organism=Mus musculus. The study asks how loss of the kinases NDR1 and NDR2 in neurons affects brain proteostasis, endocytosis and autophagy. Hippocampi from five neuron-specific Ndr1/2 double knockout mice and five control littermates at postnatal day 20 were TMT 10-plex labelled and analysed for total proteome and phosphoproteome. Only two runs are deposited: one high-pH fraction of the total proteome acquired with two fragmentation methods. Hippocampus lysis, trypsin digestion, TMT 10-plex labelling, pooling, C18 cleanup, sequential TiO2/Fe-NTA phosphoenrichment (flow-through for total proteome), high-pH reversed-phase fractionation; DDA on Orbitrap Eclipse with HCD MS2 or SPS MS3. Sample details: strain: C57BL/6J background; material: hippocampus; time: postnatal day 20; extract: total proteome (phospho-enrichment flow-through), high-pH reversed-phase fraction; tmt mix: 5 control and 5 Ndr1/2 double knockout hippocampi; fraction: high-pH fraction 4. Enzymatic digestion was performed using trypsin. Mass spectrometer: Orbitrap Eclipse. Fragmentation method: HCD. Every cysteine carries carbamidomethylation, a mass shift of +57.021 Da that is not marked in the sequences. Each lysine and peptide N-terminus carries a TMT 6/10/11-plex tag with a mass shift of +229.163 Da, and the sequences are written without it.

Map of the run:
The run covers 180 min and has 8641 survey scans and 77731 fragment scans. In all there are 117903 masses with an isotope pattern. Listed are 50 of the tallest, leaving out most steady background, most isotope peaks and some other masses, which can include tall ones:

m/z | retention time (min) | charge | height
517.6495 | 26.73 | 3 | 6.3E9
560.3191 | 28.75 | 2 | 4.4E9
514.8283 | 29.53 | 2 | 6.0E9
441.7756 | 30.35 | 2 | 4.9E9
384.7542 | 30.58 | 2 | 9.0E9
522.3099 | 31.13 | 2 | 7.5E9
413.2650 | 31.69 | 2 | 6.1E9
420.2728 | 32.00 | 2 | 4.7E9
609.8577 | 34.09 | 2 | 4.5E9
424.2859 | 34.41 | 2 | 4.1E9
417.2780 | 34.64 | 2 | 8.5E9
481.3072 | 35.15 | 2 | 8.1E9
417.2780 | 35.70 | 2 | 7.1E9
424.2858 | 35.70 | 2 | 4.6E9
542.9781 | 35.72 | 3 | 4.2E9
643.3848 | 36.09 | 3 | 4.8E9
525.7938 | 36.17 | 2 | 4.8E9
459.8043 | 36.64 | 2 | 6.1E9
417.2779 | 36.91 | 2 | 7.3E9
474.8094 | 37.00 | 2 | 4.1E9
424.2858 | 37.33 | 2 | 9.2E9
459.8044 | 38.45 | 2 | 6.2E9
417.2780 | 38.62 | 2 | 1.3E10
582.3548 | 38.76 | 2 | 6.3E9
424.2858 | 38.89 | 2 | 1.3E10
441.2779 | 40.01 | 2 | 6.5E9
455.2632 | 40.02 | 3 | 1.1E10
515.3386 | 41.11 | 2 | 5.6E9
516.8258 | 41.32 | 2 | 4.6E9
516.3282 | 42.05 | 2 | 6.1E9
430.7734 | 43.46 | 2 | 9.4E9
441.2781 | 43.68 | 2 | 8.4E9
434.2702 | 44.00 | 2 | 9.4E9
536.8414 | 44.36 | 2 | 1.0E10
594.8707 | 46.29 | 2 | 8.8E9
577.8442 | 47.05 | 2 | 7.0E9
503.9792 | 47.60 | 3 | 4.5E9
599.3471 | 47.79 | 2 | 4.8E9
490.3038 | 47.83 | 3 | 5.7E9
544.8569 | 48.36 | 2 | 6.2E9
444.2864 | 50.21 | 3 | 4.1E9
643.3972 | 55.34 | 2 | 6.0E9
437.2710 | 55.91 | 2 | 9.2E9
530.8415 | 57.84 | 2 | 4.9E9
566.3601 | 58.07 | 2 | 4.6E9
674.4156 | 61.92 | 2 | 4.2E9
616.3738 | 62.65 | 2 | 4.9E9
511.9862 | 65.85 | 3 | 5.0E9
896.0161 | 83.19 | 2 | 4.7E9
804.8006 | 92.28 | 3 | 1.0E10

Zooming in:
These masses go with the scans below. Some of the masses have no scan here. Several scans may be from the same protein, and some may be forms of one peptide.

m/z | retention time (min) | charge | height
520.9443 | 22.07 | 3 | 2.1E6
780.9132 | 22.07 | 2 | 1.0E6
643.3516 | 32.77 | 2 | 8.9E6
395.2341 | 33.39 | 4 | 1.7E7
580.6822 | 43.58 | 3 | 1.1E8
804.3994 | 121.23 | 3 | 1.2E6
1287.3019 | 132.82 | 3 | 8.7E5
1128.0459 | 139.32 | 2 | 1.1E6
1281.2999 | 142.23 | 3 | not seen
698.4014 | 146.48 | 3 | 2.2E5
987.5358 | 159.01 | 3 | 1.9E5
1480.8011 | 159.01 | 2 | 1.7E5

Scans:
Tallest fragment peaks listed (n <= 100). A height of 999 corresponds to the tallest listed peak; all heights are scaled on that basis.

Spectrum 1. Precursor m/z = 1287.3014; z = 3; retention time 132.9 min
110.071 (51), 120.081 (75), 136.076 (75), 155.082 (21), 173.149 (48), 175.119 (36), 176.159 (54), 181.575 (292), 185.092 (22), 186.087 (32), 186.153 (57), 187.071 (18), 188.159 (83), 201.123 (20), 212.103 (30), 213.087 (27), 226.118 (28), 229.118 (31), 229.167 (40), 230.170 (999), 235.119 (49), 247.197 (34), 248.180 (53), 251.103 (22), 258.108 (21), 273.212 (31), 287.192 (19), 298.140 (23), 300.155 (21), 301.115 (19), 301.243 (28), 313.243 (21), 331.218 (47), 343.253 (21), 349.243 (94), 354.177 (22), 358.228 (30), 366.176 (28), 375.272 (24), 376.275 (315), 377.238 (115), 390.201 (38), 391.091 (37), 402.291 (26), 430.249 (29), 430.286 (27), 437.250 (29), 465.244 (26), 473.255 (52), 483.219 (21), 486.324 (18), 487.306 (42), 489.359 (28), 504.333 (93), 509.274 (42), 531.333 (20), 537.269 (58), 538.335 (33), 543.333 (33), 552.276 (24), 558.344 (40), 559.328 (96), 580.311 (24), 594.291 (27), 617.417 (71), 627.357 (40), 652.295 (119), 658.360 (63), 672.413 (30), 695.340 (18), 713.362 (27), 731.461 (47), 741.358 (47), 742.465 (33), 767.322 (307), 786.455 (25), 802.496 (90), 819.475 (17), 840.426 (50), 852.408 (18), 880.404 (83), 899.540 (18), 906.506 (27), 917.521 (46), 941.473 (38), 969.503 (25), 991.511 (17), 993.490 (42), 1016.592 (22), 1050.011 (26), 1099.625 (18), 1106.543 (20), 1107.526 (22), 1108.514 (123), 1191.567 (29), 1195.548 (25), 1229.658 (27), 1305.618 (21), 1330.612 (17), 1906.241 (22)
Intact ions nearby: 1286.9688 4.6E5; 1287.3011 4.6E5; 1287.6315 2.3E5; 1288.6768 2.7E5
Candidates:
* FCDDILDSYFRPGPGGVSPAGQEM[Oxidation]VDANLQK picked at isotope +2, probability 50%
* FCDDILDSYFRPGP[Oxidation]GGVSPAGQEMVDANLQK picked at isotope +2, probability 25%
* FCDDILDSYFRP[Oxidation]GPGGVSPAGQEMVDANLQK picked at isotope +2, probability 25%
These differ only in where the modification sits.
From: Metaxin (Mtx3, D3YTP3)
Fragment annotation, taking the likeliest candidate: 376.275 y1, 504.333 y2, 617.417 y3, 731.461 y4, 802.496 y5, 917.521 y6, 1016.592 y7, 377.238 b1, 537.269 b2, 652.295 b3, 767.322 b4, 880.404 b5, 993.490 b6, 1108.514 b7, 1195.548 b8, 486.324 y2-H2O, 487.306 y2-NH3, 1099.625 y8-CH4SO, 349.243 a1, 509.274 a2, 852.408 a5, 212.103 internal GPG, 226.118 internal PAG, 301.115 internal DAN, 354.177 internal PAGQ, 366.176 internal PGPGG, 391.091 internal CDD, 465.244 internal PGPGGV, 483.219 internal PAGQE, 120.081 imm(F), 136.076 imm(Y), 230.170 cleaved tag

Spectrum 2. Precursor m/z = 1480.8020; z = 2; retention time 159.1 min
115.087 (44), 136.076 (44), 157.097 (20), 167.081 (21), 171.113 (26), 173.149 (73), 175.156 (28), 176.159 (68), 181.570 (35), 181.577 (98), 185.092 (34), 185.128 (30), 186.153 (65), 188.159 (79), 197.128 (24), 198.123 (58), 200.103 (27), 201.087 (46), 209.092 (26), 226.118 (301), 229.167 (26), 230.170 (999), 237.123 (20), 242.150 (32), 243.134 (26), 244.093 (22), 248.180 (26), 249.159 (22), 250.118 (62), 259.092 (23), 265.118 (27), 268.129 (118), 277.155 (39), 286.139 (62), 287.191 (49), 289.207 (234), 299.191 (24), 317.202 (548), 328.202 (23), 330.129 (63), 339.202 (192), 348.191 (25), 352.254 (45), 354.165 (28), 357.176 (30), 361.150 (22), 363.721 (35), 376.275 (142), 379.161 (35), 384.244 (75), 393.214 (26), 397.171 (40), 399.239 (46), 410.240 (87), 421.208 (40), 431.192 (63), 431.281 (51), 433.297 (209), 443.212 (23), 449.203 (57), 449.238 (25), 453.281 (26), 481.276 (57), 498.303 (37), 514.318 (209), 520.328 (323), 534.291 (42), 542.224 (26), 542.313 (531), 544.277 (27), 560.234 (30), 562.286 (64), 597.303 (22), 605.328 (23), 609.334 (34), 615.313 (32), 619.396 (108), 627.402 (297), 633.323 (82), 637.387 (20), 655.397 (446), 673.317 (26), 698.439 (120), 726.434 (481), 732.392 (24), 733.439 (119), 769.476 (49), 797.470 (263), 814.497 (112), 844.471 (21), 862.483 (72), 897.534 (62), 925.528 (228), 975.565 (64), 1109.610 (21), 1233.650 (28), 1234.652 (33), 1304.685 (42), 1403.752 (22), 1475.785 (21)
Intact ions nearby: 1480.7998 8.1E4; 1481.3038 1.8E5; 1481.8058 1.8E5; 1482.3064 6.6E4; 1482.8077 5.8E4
Candidates:
* SPQLAAQPSTYLAVAEELENVSGK, probability 99%
From: Retinol dehydrogenase 13 (Rdh13, Q8CEE7)
Fragment annotation: 376.275 y1, 433.297 y2, 520.328 y3, 619.396 y4, 733.439 y5, 862.483 y6, 975.565 y7, 1233.650 y9, 1304.685 y10, 1403.752 y11, 317.202 b1, 542.313 b3, 655.397 b4, 726.434 b5, 797.470 b6, 925.528 b7, 1109.610 b9, 844.471 y6-H2O, 637.387 b4-H2O, 289.207 a1, 514.318 a3, 627.402 a4, 698.439 a5, 769.476 a6, 897.534 a7, 157.097 internal PS-CO, 167.081 internal PS-H2O, 171.113 internal AV, 185.092 internal PS, 185.128 internal LA, 198.123 internal PQ-CO, 200.103 internal AQ, 201.087 internal AE, 226.118 internal PQ, 237.123 internal TY-CO, 242.150 internal QL, 243.134 internal EL, 244.093 internal EN, 249.159 internal YL-CO, 259.092 internal EE, 265.118 internal TY, 268.129 internal PST-H2O, 277.155 internal YL, 286.139 internal PST, 330.129 internal AEE, 339.202 internal PQL, 348.191 internal YLA, 357.176 internal LEN, 410.240 internal PQLA, 443.212 internal AEEL, 449.203 internal PSTY, 449.238 internal TYLA, 481.276 internal PQLAA, 562.286 internal PSTYL, 609.334 internal PQLAAQ, 633.323 internal PSTYLA, 136.076 imm(Y), 230.170 cleaved tag, 1234.652 y9 iso1

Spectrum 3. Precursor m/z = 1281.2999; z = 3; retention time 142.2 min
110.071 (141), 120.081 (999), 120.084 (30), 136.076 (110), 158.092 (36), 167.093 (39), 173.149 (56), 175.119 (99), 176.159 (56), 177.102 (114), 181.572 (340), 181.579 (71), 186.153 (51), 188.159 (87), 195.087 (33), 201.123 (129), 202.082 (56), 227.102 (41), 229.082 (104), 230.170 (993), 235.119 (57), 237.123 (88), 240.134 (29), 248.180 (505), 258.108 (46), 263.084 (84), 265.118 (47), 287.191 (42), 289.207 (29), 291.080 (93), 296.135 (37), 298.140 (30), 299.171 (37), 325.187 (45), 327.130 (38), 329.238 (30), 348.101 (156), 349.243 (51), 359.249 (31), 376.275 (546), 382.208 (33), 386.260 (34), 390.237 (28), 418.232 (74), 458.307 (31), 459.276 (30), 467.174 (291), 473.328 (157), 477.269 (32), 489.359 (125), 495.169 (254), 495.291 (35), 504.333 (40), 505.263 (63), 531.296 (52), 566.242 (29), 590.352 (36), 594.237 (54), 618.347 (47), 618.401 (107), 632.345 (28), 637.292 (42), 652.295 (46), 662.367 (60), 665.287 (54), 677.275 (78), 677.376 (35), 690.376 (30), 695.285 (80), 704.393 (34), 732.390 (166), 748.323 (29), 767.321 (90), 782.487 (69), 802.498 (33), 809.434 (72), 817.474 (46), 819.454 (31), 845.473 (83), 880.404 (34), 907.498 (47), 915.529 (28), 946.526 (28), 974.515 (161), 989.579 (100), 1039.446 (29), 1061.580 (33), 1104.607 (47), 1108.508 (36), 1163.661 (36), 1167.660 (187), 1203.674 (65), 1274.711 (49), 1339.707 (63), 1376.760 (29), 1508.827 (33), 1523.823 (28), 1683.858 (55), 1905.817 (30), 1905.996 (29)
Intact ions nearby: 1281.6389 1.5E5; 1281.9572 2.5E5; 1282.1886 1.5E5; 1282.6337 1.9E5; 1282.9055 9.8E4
Candidates:
* FCDDILDSYFRPGPGGVSPAGQEMVDANLQK, probability 60%
From: Metaxin (Mtx3, D3YTP3), if the peptide is right
Fragment annotation: 376.275 y1, 504.333 y2, 802.498 y5, 652.295 b3, 767.321 b4, 880.404 b5, 1108.508 b7, 359.249 y1-NH3, 349.243 a1, 299.171 internal ANL, 120.081 imm(F), 136.076 imm(Y), 230.170 cleaved tag
Another precursor seems to contribute: GMSLNLEPDNVGVVVFGNDK, 2+, precursor 1281.68. Ions: 418.232 b2, 505.263 b3, 618.347 b4, 662.367 y4, 732.390 b5, 809.434 y5, 845.473 b6, 974.515 b7, 1163.661 y9

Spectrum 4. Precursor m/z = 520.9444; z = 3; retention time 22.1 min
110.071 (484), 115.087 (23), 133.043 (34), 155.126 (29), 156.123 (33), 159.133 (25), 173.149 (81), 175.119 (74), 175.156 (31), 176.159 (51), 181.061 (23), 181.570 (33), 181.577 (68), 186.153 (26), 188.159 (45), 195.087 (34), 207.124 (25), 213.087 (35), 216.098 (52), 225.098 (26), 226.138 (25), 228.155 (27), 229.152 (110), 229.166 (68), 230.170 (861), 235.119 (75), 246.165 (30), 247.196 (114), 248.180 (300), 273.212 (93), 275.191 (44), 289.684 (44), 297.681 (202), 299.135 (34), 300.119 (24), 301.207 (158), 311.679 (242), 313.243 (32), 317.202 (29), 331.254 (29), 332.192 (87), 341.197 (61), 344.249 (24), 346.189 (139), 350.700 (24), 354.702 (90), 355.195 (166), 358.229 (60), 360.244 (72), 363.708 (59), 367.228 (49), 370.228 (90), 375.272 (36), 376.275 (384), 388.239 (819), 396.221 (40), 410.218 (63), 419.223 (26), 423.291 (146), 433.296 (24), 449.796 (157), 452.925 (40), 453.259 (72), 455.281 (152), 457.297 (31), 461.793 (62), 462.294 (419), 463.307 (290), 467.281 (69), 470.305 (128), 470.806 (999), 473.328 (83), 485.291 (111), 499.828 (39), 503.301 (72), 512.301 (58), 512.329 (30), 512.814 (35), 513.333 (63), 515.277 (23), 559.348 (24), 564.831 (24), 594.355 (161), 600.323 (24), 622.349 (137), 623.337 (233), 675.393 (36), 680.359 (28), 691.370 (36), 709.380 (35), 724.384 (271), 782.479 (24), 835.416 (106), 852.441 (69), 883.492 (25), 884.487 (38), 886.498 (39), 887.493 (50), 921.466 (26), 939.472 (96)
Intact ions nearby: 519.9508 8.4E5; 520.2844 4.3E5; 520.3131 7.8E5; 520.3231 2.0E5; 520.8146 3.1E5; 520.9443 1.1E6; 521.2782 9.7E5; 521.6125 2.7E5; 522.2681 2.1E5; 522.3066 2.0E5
Candidates:
* ASPHSQTCSK, probability 99%
From: receptor protein-tyrosine kinase (Epha5, E9PUP9)
Fragment annotation: 376.275 y1, 463.307 y2, 623.337 y3, 724.384 y4, 852.441 y5, 939.472 y6, 301.207 b1, 388.239 b2, 485.291 b3, 622.349 b4, 311.679 b4++, 709.380 b5, 355.195 b5++, 419.223 b6++, 835.416 y5-NH3, 370.228 b2-H2O, 467.281 b3-H2O, 691.370 b5-H2O, 346.189 b5-H2O++, 410.218 b6-H2O++, 921.466 b7-NH3, 273.212 a1, 360.244 a2, 457.297 a3, 594.355 a4, 207.124 internal PH-CO, 216.098 internal SQ, 225.098 internal HS, 235.119 internal PH, 110.071 imm(H), 133.043 imm(C(cam)), 230.170 cleaved tag

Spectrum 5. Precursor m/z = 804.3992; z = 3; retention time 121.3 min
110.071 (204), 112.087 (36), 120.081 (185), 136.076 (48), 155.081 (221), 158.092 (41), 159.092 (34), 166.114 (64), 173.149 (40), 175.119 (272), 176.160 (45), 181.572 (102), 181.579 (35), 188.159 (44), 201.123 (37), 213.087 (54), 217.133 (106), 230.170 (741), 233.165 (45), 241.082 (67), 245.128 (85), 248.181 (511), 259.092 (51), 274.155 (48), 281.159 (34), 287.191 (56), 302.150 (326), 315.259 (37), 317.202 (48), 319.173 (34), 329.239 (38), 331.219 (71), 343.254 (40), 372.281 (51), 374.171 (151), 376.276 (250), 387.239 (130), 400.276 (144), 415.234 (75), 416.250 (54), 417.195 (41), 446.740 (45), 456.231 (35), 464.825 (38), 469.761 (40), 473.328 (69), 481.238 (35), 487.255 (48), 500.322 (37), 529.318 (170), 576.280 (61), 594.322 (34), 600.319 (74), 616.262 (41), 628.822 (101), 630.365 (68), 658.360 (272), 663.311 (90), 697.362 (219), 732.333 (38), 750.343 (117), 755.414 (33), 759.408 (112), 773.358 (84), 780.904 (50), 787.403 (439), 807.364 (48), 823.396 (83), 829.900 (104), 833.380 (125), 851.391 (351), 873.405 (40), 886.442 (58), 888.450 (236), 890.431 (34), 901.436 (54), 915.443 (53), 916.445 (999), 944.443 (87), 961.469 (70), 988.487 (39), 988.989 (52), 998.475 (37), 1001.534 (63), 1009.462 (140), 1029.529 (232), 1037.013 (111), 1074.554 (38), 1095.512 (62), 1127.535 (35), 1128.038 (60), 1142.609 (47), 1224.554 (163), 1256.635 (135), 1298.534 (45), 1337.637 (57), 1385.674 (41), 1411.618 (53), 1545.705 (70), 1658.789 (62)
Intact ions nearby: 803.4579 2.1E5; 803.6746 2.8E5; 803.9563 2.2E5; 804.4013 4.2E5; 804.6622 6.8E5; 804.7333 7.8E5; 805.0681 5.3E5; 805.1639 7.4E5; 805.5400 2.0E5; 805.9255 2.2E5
Candidates:
* WCSSTPFELIAAEETERR, probability 99%
From: Maturin (Mturn, Q8CGA4)
Fragment annotation: 175.119 y1, 331.219 y2, 166.114 y2++, 281.159 y4++, 890.431 y7, 961.469 y8, 481.238 y8++, 1074.554 y9, 594.322 y10++, 780.904 y13++, 998.475 y17++, 416.250 b1, 576.280 b2, 663.311 b3, 750.343 b4, 851.391 b5, 1095.512 b7, 1224.554 b8, 1337.637 b9, 158.092 y1-NH3, 873.405 y7-NH3, 944.443 y8-NH3, 732.333 b4-H2O, 833.380 b5-H2O, 823.396 a5, 374.171 internal PFE, 487.255 internal PFEL, 112.087 imm(R-NH3), 120.081 imm(F), 159.092 imm(W), 230.170 cleaved tag

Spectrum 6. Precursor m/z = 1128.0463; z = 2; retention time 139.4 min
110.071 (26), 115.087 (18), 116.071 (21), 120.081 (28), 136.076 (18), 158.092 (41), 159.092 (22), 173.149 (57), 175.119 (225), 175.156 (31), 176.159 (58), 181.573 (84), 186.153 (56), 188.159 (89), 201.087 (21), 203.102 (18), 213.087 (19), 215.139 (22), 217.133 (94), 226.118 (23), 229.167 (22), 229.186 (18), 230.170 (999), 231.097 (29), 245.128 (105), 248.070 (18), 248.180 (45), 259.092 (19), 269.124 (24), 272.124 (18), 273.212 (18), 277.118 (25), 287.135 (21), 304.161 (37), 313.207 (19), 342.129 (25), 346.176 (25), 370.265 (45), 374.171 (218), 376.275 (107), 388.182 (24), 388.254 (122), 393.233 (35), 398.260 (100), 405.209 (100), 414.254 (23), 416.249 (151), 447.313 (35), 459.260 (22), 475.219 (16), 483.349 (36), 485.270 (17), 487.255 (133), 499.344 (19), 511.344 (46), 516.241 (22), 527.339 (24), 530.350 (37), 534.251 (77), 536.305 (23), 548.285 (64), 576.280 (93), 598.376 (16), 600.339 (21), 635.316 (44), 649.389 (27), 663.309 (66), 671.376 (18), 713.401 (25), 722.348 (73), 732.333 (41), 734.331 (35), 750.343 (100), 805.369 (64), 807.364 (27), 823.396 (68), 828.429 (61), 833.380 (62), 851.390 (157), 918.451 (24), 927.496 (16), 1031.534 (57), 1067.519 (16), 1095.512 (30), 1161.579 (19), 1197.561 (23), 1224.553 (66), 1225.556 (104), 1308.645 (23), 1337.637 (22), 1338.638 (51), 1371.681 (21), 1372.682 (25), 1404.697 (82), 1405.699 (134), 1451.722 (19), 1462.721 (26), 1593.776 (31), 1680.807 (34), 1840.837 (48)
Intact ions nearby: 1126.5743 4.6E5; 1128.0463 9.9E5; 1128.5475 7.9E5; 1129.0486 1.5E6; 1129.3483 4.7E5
Against scan 5, the neutral mass is about 156.10 Da lighter. The peaks in common include scan 5's b2, b3, b4, b5, b7, b8, b9 and y1. Moved by the same mass: scan 5's y7 to 734.331 (y6 here), y8 to 805.369 (y7 here), y9 to 918.451 (y8 here).
Candidates:
* WCSSTPFELIAAEETER, probability 99%
From: Maturin (Mturn, Q8CGA4)
Fragment annotation: 175.119 y1, 304.161 y2, 405.209 y3, 534.251 y4, 734.331 y6, 805.369 y7, 918.451 y8, 1031.534 y9, 1404.697 y12, 416.249 b1, 576.280 b2, 663.309 b3, 750.343 b4, 851.390 b5, 1095.512 b7, 1224.553 b8, 1337.637 b9, 158.092 y1-NH3, 287.135 y2-NH3, 388.182 y3-NH3, 516.241 y4-H2O, 732.333 b4-H2O, 833.380 b5-H2O, 388.254 a1, 548.285 a2, 635.316 a3, 722.348 a4, 823.396 a5, 1067.519 a7, 272.124 internal AAE, 346.176 internal TPF, 374.171 internal PFE, 475.219 internal TPFE, 487.255 internal PFEL, 600.339 internal PFELI, 671.376 internal PFELIA, 120.081 imm(F), 159.092 imm(W), 230.170 cleaved tag, 1405.699 y12 iso1

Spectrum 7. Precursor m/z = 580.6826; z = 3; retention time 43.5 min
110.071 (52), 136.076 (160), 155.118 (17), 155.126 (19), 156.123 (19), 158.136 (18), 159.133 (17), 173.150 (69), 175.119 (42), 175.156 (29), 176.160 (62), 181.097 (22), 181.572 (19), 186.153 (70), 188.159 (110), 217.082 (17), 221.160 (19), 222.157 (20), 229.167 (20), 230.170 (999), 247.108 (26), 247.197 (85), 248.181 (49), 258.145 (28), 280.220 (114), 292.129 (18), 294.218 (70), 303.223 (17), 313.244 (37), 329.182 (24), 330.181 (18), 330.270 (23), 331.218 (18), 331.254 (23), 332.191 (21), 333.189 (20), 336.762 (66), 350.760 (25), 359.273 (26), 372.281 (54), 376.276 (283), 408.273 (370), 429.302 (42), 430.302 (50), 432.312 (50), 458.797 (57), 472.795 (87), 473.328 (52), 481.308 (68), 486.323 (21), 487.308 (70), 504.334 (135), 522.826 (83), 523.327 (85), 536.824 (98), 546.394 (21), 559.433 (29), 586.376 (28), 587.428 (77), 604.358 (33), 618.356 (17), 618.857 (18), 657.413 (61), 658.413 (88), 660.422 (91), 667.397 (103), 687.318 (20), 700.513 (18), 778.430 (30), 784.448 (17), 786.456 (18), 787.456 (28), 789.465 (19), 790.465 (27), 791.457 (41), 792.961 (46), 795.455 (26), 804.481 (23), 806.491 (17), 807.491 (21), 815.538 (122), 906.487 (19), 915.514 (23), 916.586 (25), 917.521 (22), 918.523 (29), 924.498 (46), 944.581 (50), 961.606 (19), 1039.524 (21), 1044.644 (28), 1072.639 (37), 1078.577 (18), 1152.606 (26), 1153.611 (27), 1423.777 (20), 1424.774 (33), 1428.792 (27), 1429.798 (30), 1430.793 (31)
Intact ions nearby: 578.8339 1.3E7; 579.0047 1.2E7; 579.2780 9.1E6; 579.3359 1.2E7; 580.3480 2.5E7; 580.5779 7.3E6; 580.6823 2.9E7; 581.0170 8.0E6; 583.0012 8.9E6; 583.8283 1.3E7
Candidates:
* KLDEQYQK picked at isotope +1, probability 90%
From: Prefoldin subunit 3 (Vbp1, P61759)
Fragment annotation: 376.276 y1, 504.334 y2, 667.397 y3, 795.455 y4, 924.498 y5, 1039.524 y6, 1152.606 y7, 587.428 b1, 294.218 b1++, 700.513 b2, 350.760 b2++, 815.538 b3, 408.273 b3++, 944.581 b4, 472.795 b4++, 1072.639 b5, 536.824 b5++, 618.356 b6++, 486.323 y2-H2O, 487.308 y2-NH3, 778.430 y4-NH3, 906.487 y5-H2O, 559.433 a1, 916.586 a4, 1044.644 a5, 136.076 imm(Y), 230.170 cleaved tag, 618.857 b6++ iso1, 1153.611 y7 iso1

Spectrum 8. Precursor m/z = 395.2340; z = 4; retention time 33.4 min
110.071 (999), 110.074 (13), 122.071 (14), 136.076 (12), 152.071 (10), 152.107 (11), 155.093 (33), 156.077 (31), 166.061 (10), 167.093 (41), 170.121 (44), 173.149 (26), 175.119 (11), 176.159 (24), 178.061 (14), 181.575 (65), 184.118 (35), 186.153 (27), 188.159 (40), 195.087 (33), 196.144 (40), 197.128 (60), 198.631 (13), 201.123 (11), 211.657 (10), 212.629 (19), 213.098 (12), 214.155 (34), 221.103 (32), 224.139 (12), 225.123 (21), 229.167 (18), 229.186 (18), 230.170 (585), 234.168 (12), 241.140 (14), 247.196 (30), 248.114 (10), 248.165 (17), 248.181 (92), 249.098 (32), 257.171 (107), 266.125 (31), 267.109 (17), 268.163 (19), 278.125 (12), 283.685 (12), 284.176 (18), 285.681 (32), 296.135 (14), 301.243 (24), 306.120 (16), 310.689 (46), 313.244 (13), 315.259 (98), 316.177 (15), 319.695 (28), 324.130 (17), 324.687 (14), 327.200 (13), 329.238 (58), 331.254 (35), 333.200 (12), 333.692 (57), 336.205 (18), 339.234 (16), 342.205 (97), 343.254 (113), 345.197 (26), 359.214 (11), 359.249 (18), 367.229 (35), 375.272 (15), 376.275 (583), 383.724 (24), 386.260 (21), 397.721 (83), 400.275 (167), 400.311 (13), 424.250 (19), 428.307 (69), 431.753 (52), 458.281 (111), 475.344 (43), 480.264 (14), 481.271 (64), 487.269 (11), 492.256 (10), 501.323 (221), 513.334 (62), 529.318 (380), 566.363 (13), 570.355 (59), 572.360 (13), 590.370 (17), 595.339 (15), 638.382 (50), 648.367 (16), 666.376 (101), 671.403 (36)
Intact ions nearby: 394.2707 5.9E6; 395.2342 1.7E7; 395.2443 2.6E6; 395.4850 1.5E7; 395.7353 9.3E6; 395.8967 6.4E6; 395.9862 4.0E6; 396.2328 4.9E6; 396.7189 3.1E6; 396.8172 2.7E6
Candidates:
* IGEHQLTGHK, probability 99%
From: 5'-AMP-activated protein kinase catalytic subunit alpha-2 (Prkaa2, Q8BRK8)
Fragment annotation: 376.275 y1, 513.334 y2, 257.171 y2++, 570.355 y3, 285.681 y3++, 671.403 y4, 336.205 y4++, 343.254 b1, 400.275 b2, 529.318 b3, 666.376 b4, 333.692 b4++, 397.721 b5++, 359.249 y1-NH3, 327.200 y4-H2O++, 648.367 b4-H2O, 324.687 b4-H2O++, 315.259 a1, 501.323 a3, 638.382 a4, 167.093 internal GH-CO, 195.087 internal GH, 249.098 internal EH-H2O, 266.125 internal HQ, 267.109 internal EH, 278.125 internal TGH-H2O, 296.135 internal TGH, 306.120 internal GEH-H2O, 324.130 internal GEH, 110.071 imm(H), 230.170 cleaved tag

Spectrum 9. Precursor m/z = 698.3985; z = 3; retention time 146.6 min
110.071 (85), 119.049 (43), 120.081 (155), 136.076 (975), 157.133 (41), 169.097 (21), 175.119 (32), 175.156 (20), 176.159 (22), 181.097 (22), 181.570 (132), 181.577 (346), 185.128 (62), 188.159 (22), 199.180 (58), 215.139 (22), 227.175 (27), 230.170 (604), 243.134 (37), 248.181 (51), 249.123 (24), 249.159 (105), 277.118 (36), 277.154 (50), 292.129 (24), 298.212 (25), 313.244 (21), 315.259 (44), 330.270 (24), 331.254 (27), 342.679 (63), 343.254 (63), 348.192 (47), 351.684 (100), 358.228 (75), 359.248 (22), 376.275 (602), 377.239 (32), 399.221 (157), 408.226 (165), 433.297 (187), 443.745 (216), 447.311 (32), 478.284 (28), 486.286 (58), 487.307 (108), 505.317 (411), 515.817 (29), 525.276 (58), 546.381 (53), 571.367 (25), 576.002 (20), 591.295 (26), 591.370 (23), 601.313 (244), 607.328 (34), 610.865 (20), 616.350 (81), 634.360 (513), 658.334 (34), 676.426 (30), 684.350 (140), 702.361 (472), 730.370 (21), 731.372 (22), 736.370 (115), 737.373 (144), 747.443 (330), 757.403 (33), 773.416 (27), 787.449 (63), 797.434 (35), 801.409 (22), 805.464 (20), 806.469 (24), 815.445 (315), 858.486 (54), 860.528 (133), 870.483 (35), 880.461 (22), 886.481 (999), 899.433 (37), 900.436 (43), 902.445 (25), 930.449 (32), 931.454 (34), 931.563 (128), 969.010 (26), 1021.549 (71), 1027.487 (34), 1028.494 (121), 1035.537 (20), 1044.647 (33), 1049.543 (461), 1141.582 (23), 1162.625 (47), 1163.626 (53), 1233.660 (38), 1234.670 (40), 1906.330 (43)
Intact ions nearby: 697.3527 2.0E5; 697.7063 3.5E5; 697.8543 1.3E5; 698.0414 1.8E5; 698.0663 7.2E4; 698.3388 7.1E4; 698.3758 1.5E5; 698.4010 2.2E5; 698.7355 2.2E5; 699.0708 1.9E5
Candidates:
* QGADTLAYIALLEEK, probability 99%
From: Metaxin (Mtx3, D3YTP3)
Fragment annotation: 376.275 y1, 505.317 y2, 634.360 y3, 747.443 y4, 860.528 y5, 931.563 y6, 1044.647 y7, 358.228 b1, 486.286 b3, 601.313 b4, 702.361 b5, 815.445 b6, 886.481 b7, 1049.543 b8, 1162.625 b9, 1233.660 b10, 359.248 y1-NH3, 487.307 y2-H2O, 616.350 y3-H2O, 684.350 b5-H2O, 797.434 b6-H2O, 787.449 a6, 858.486 a7, 1021.549 a8, 157.133 internal LA-CO, 185.128 internal LA, 199.180 internal LL-CO, 215.139 internal TL, 227.175 internal LL, 243.134 internal LE, 249.159 internal YI-CO, 277.154 internal YI, 298.212 internal IAL, 348.192 internal LAY, 136.076 imm(Y), 230.170 cleaved tag, 1163.626 b9 iso1, 1234.670 b10 iso1

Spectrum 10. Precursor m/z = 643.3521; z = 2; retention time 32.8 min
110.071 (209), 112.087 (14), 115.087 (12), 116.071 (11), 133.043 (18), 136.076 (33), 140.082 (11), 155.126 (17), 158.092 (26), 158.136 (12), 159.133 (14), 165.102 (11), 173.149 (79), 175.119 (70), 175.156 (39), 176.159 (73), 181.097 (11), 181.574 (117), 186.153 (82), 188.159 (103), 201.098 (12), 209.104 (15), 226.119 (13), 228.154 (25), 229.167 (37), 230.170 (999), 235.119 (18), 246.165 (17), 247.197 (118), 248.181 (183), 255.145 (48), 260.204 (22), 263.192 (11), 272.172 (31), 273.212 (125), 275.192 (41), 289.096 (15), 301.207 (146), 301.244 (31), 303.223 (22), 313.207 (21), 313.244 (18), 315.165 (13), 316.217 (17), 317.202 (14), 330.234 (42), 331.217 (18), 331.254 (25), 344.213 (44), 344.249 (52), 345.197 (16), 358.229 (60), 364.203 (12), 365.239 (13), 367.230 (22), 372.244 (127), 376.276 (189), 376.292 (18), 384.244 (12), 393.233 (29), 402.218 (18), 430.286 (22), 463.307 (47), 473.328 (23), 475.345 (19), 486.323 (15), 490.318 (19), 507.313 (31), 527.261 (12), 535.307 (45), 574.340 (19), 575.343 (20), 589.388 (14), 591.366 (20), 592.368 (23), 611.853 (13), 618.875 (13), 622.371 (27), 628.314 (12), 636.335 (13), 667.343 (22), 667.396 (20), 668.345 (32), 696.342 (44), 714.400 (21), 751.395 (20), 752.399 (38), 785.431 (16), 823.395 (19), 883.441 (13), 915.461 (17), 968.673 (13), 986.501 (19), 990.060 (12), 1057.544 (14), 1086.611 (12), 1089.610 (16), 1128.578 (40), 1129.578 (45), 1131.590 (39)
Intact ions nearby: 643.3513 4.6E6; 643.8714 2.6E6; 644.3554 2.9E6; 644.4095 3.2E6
Candidates:
* AAYCQSK, probability 99%
From: Retinol dehydrogenase 13 (Rdh13, Q8CEE7)
Fragment annotation: 376.276 y1, 463.307 y2, 591.366 y3, 751.395 y4, 301.207 b1, 372.244 b2, 535.307 b3, 823.395 b5, 574.340 y3-NH3, 273.212 a1, 344.249 a2, 507.313 a3, 133.043 imm(C(cam)), 136.076 imm(Y), 230.170 cleaved tag

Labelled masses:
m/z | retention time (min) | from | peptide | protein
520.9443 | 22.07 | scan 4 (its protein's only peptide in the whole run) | ASPHSQTCSK | Epha5 (rests on one peptide)
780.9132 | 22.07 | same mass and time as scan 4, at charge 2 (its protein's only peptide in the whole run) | ASPHSQTCSK | Epha5 (rests on one peptide)
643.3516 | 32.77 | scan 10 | AAYCQSK | Rdh13
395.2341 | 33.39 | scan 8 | IGEHQLTGHK | Prkaa2
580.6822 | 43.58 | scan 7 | KLDEQYQK picked at isotope +1 | Vbp1
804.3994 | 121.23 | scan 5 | WCSSTPFELIAAEETERR | Mturn
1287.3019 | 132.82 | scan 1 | FCDDILDSYFRPGPGGVSPAGQEM[Oxidation]VDANLQK picked at isotope +2 (site uncertain) | Mtx3
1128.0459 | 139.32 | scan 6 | WCSSTPFELIAAEETER | Mturn
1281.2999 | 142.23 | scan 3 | FCDDILDSYFRPGPGGVSPAGQEMVDANLQK (uncertain) | Mtx3, if the peptide is right
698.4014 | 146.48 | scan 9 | QGADTLAYIALLEEK | Mtx3
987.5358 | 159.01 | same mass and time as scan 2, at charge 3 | SPQLAAQPSTYLAVAEELENVSGK | Rdh13
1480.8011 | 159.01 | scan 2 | SPQLAAQPSTYLAVAEELENVSGK | Rdh13

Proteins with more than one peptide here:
- Scans 1 and 9: 2 peptides of Metaxin (Mtx3, D3YTP3). These scans cover residues 88-102 and 232-262 of its 312 residues. Scan 3 may belong here too.
- Scans 2 and 10: 2 peptides of Retinol dehydrogenase 13 (Rdh13, Q8CEE7). These scans cover residues 198-204 and 263-286 of its 334 residues.
- Scans 5 and 6: 2 peptides of Maturin (Mturn, Q8CGA4). These scans cover residues 13-30 of its 131 residues.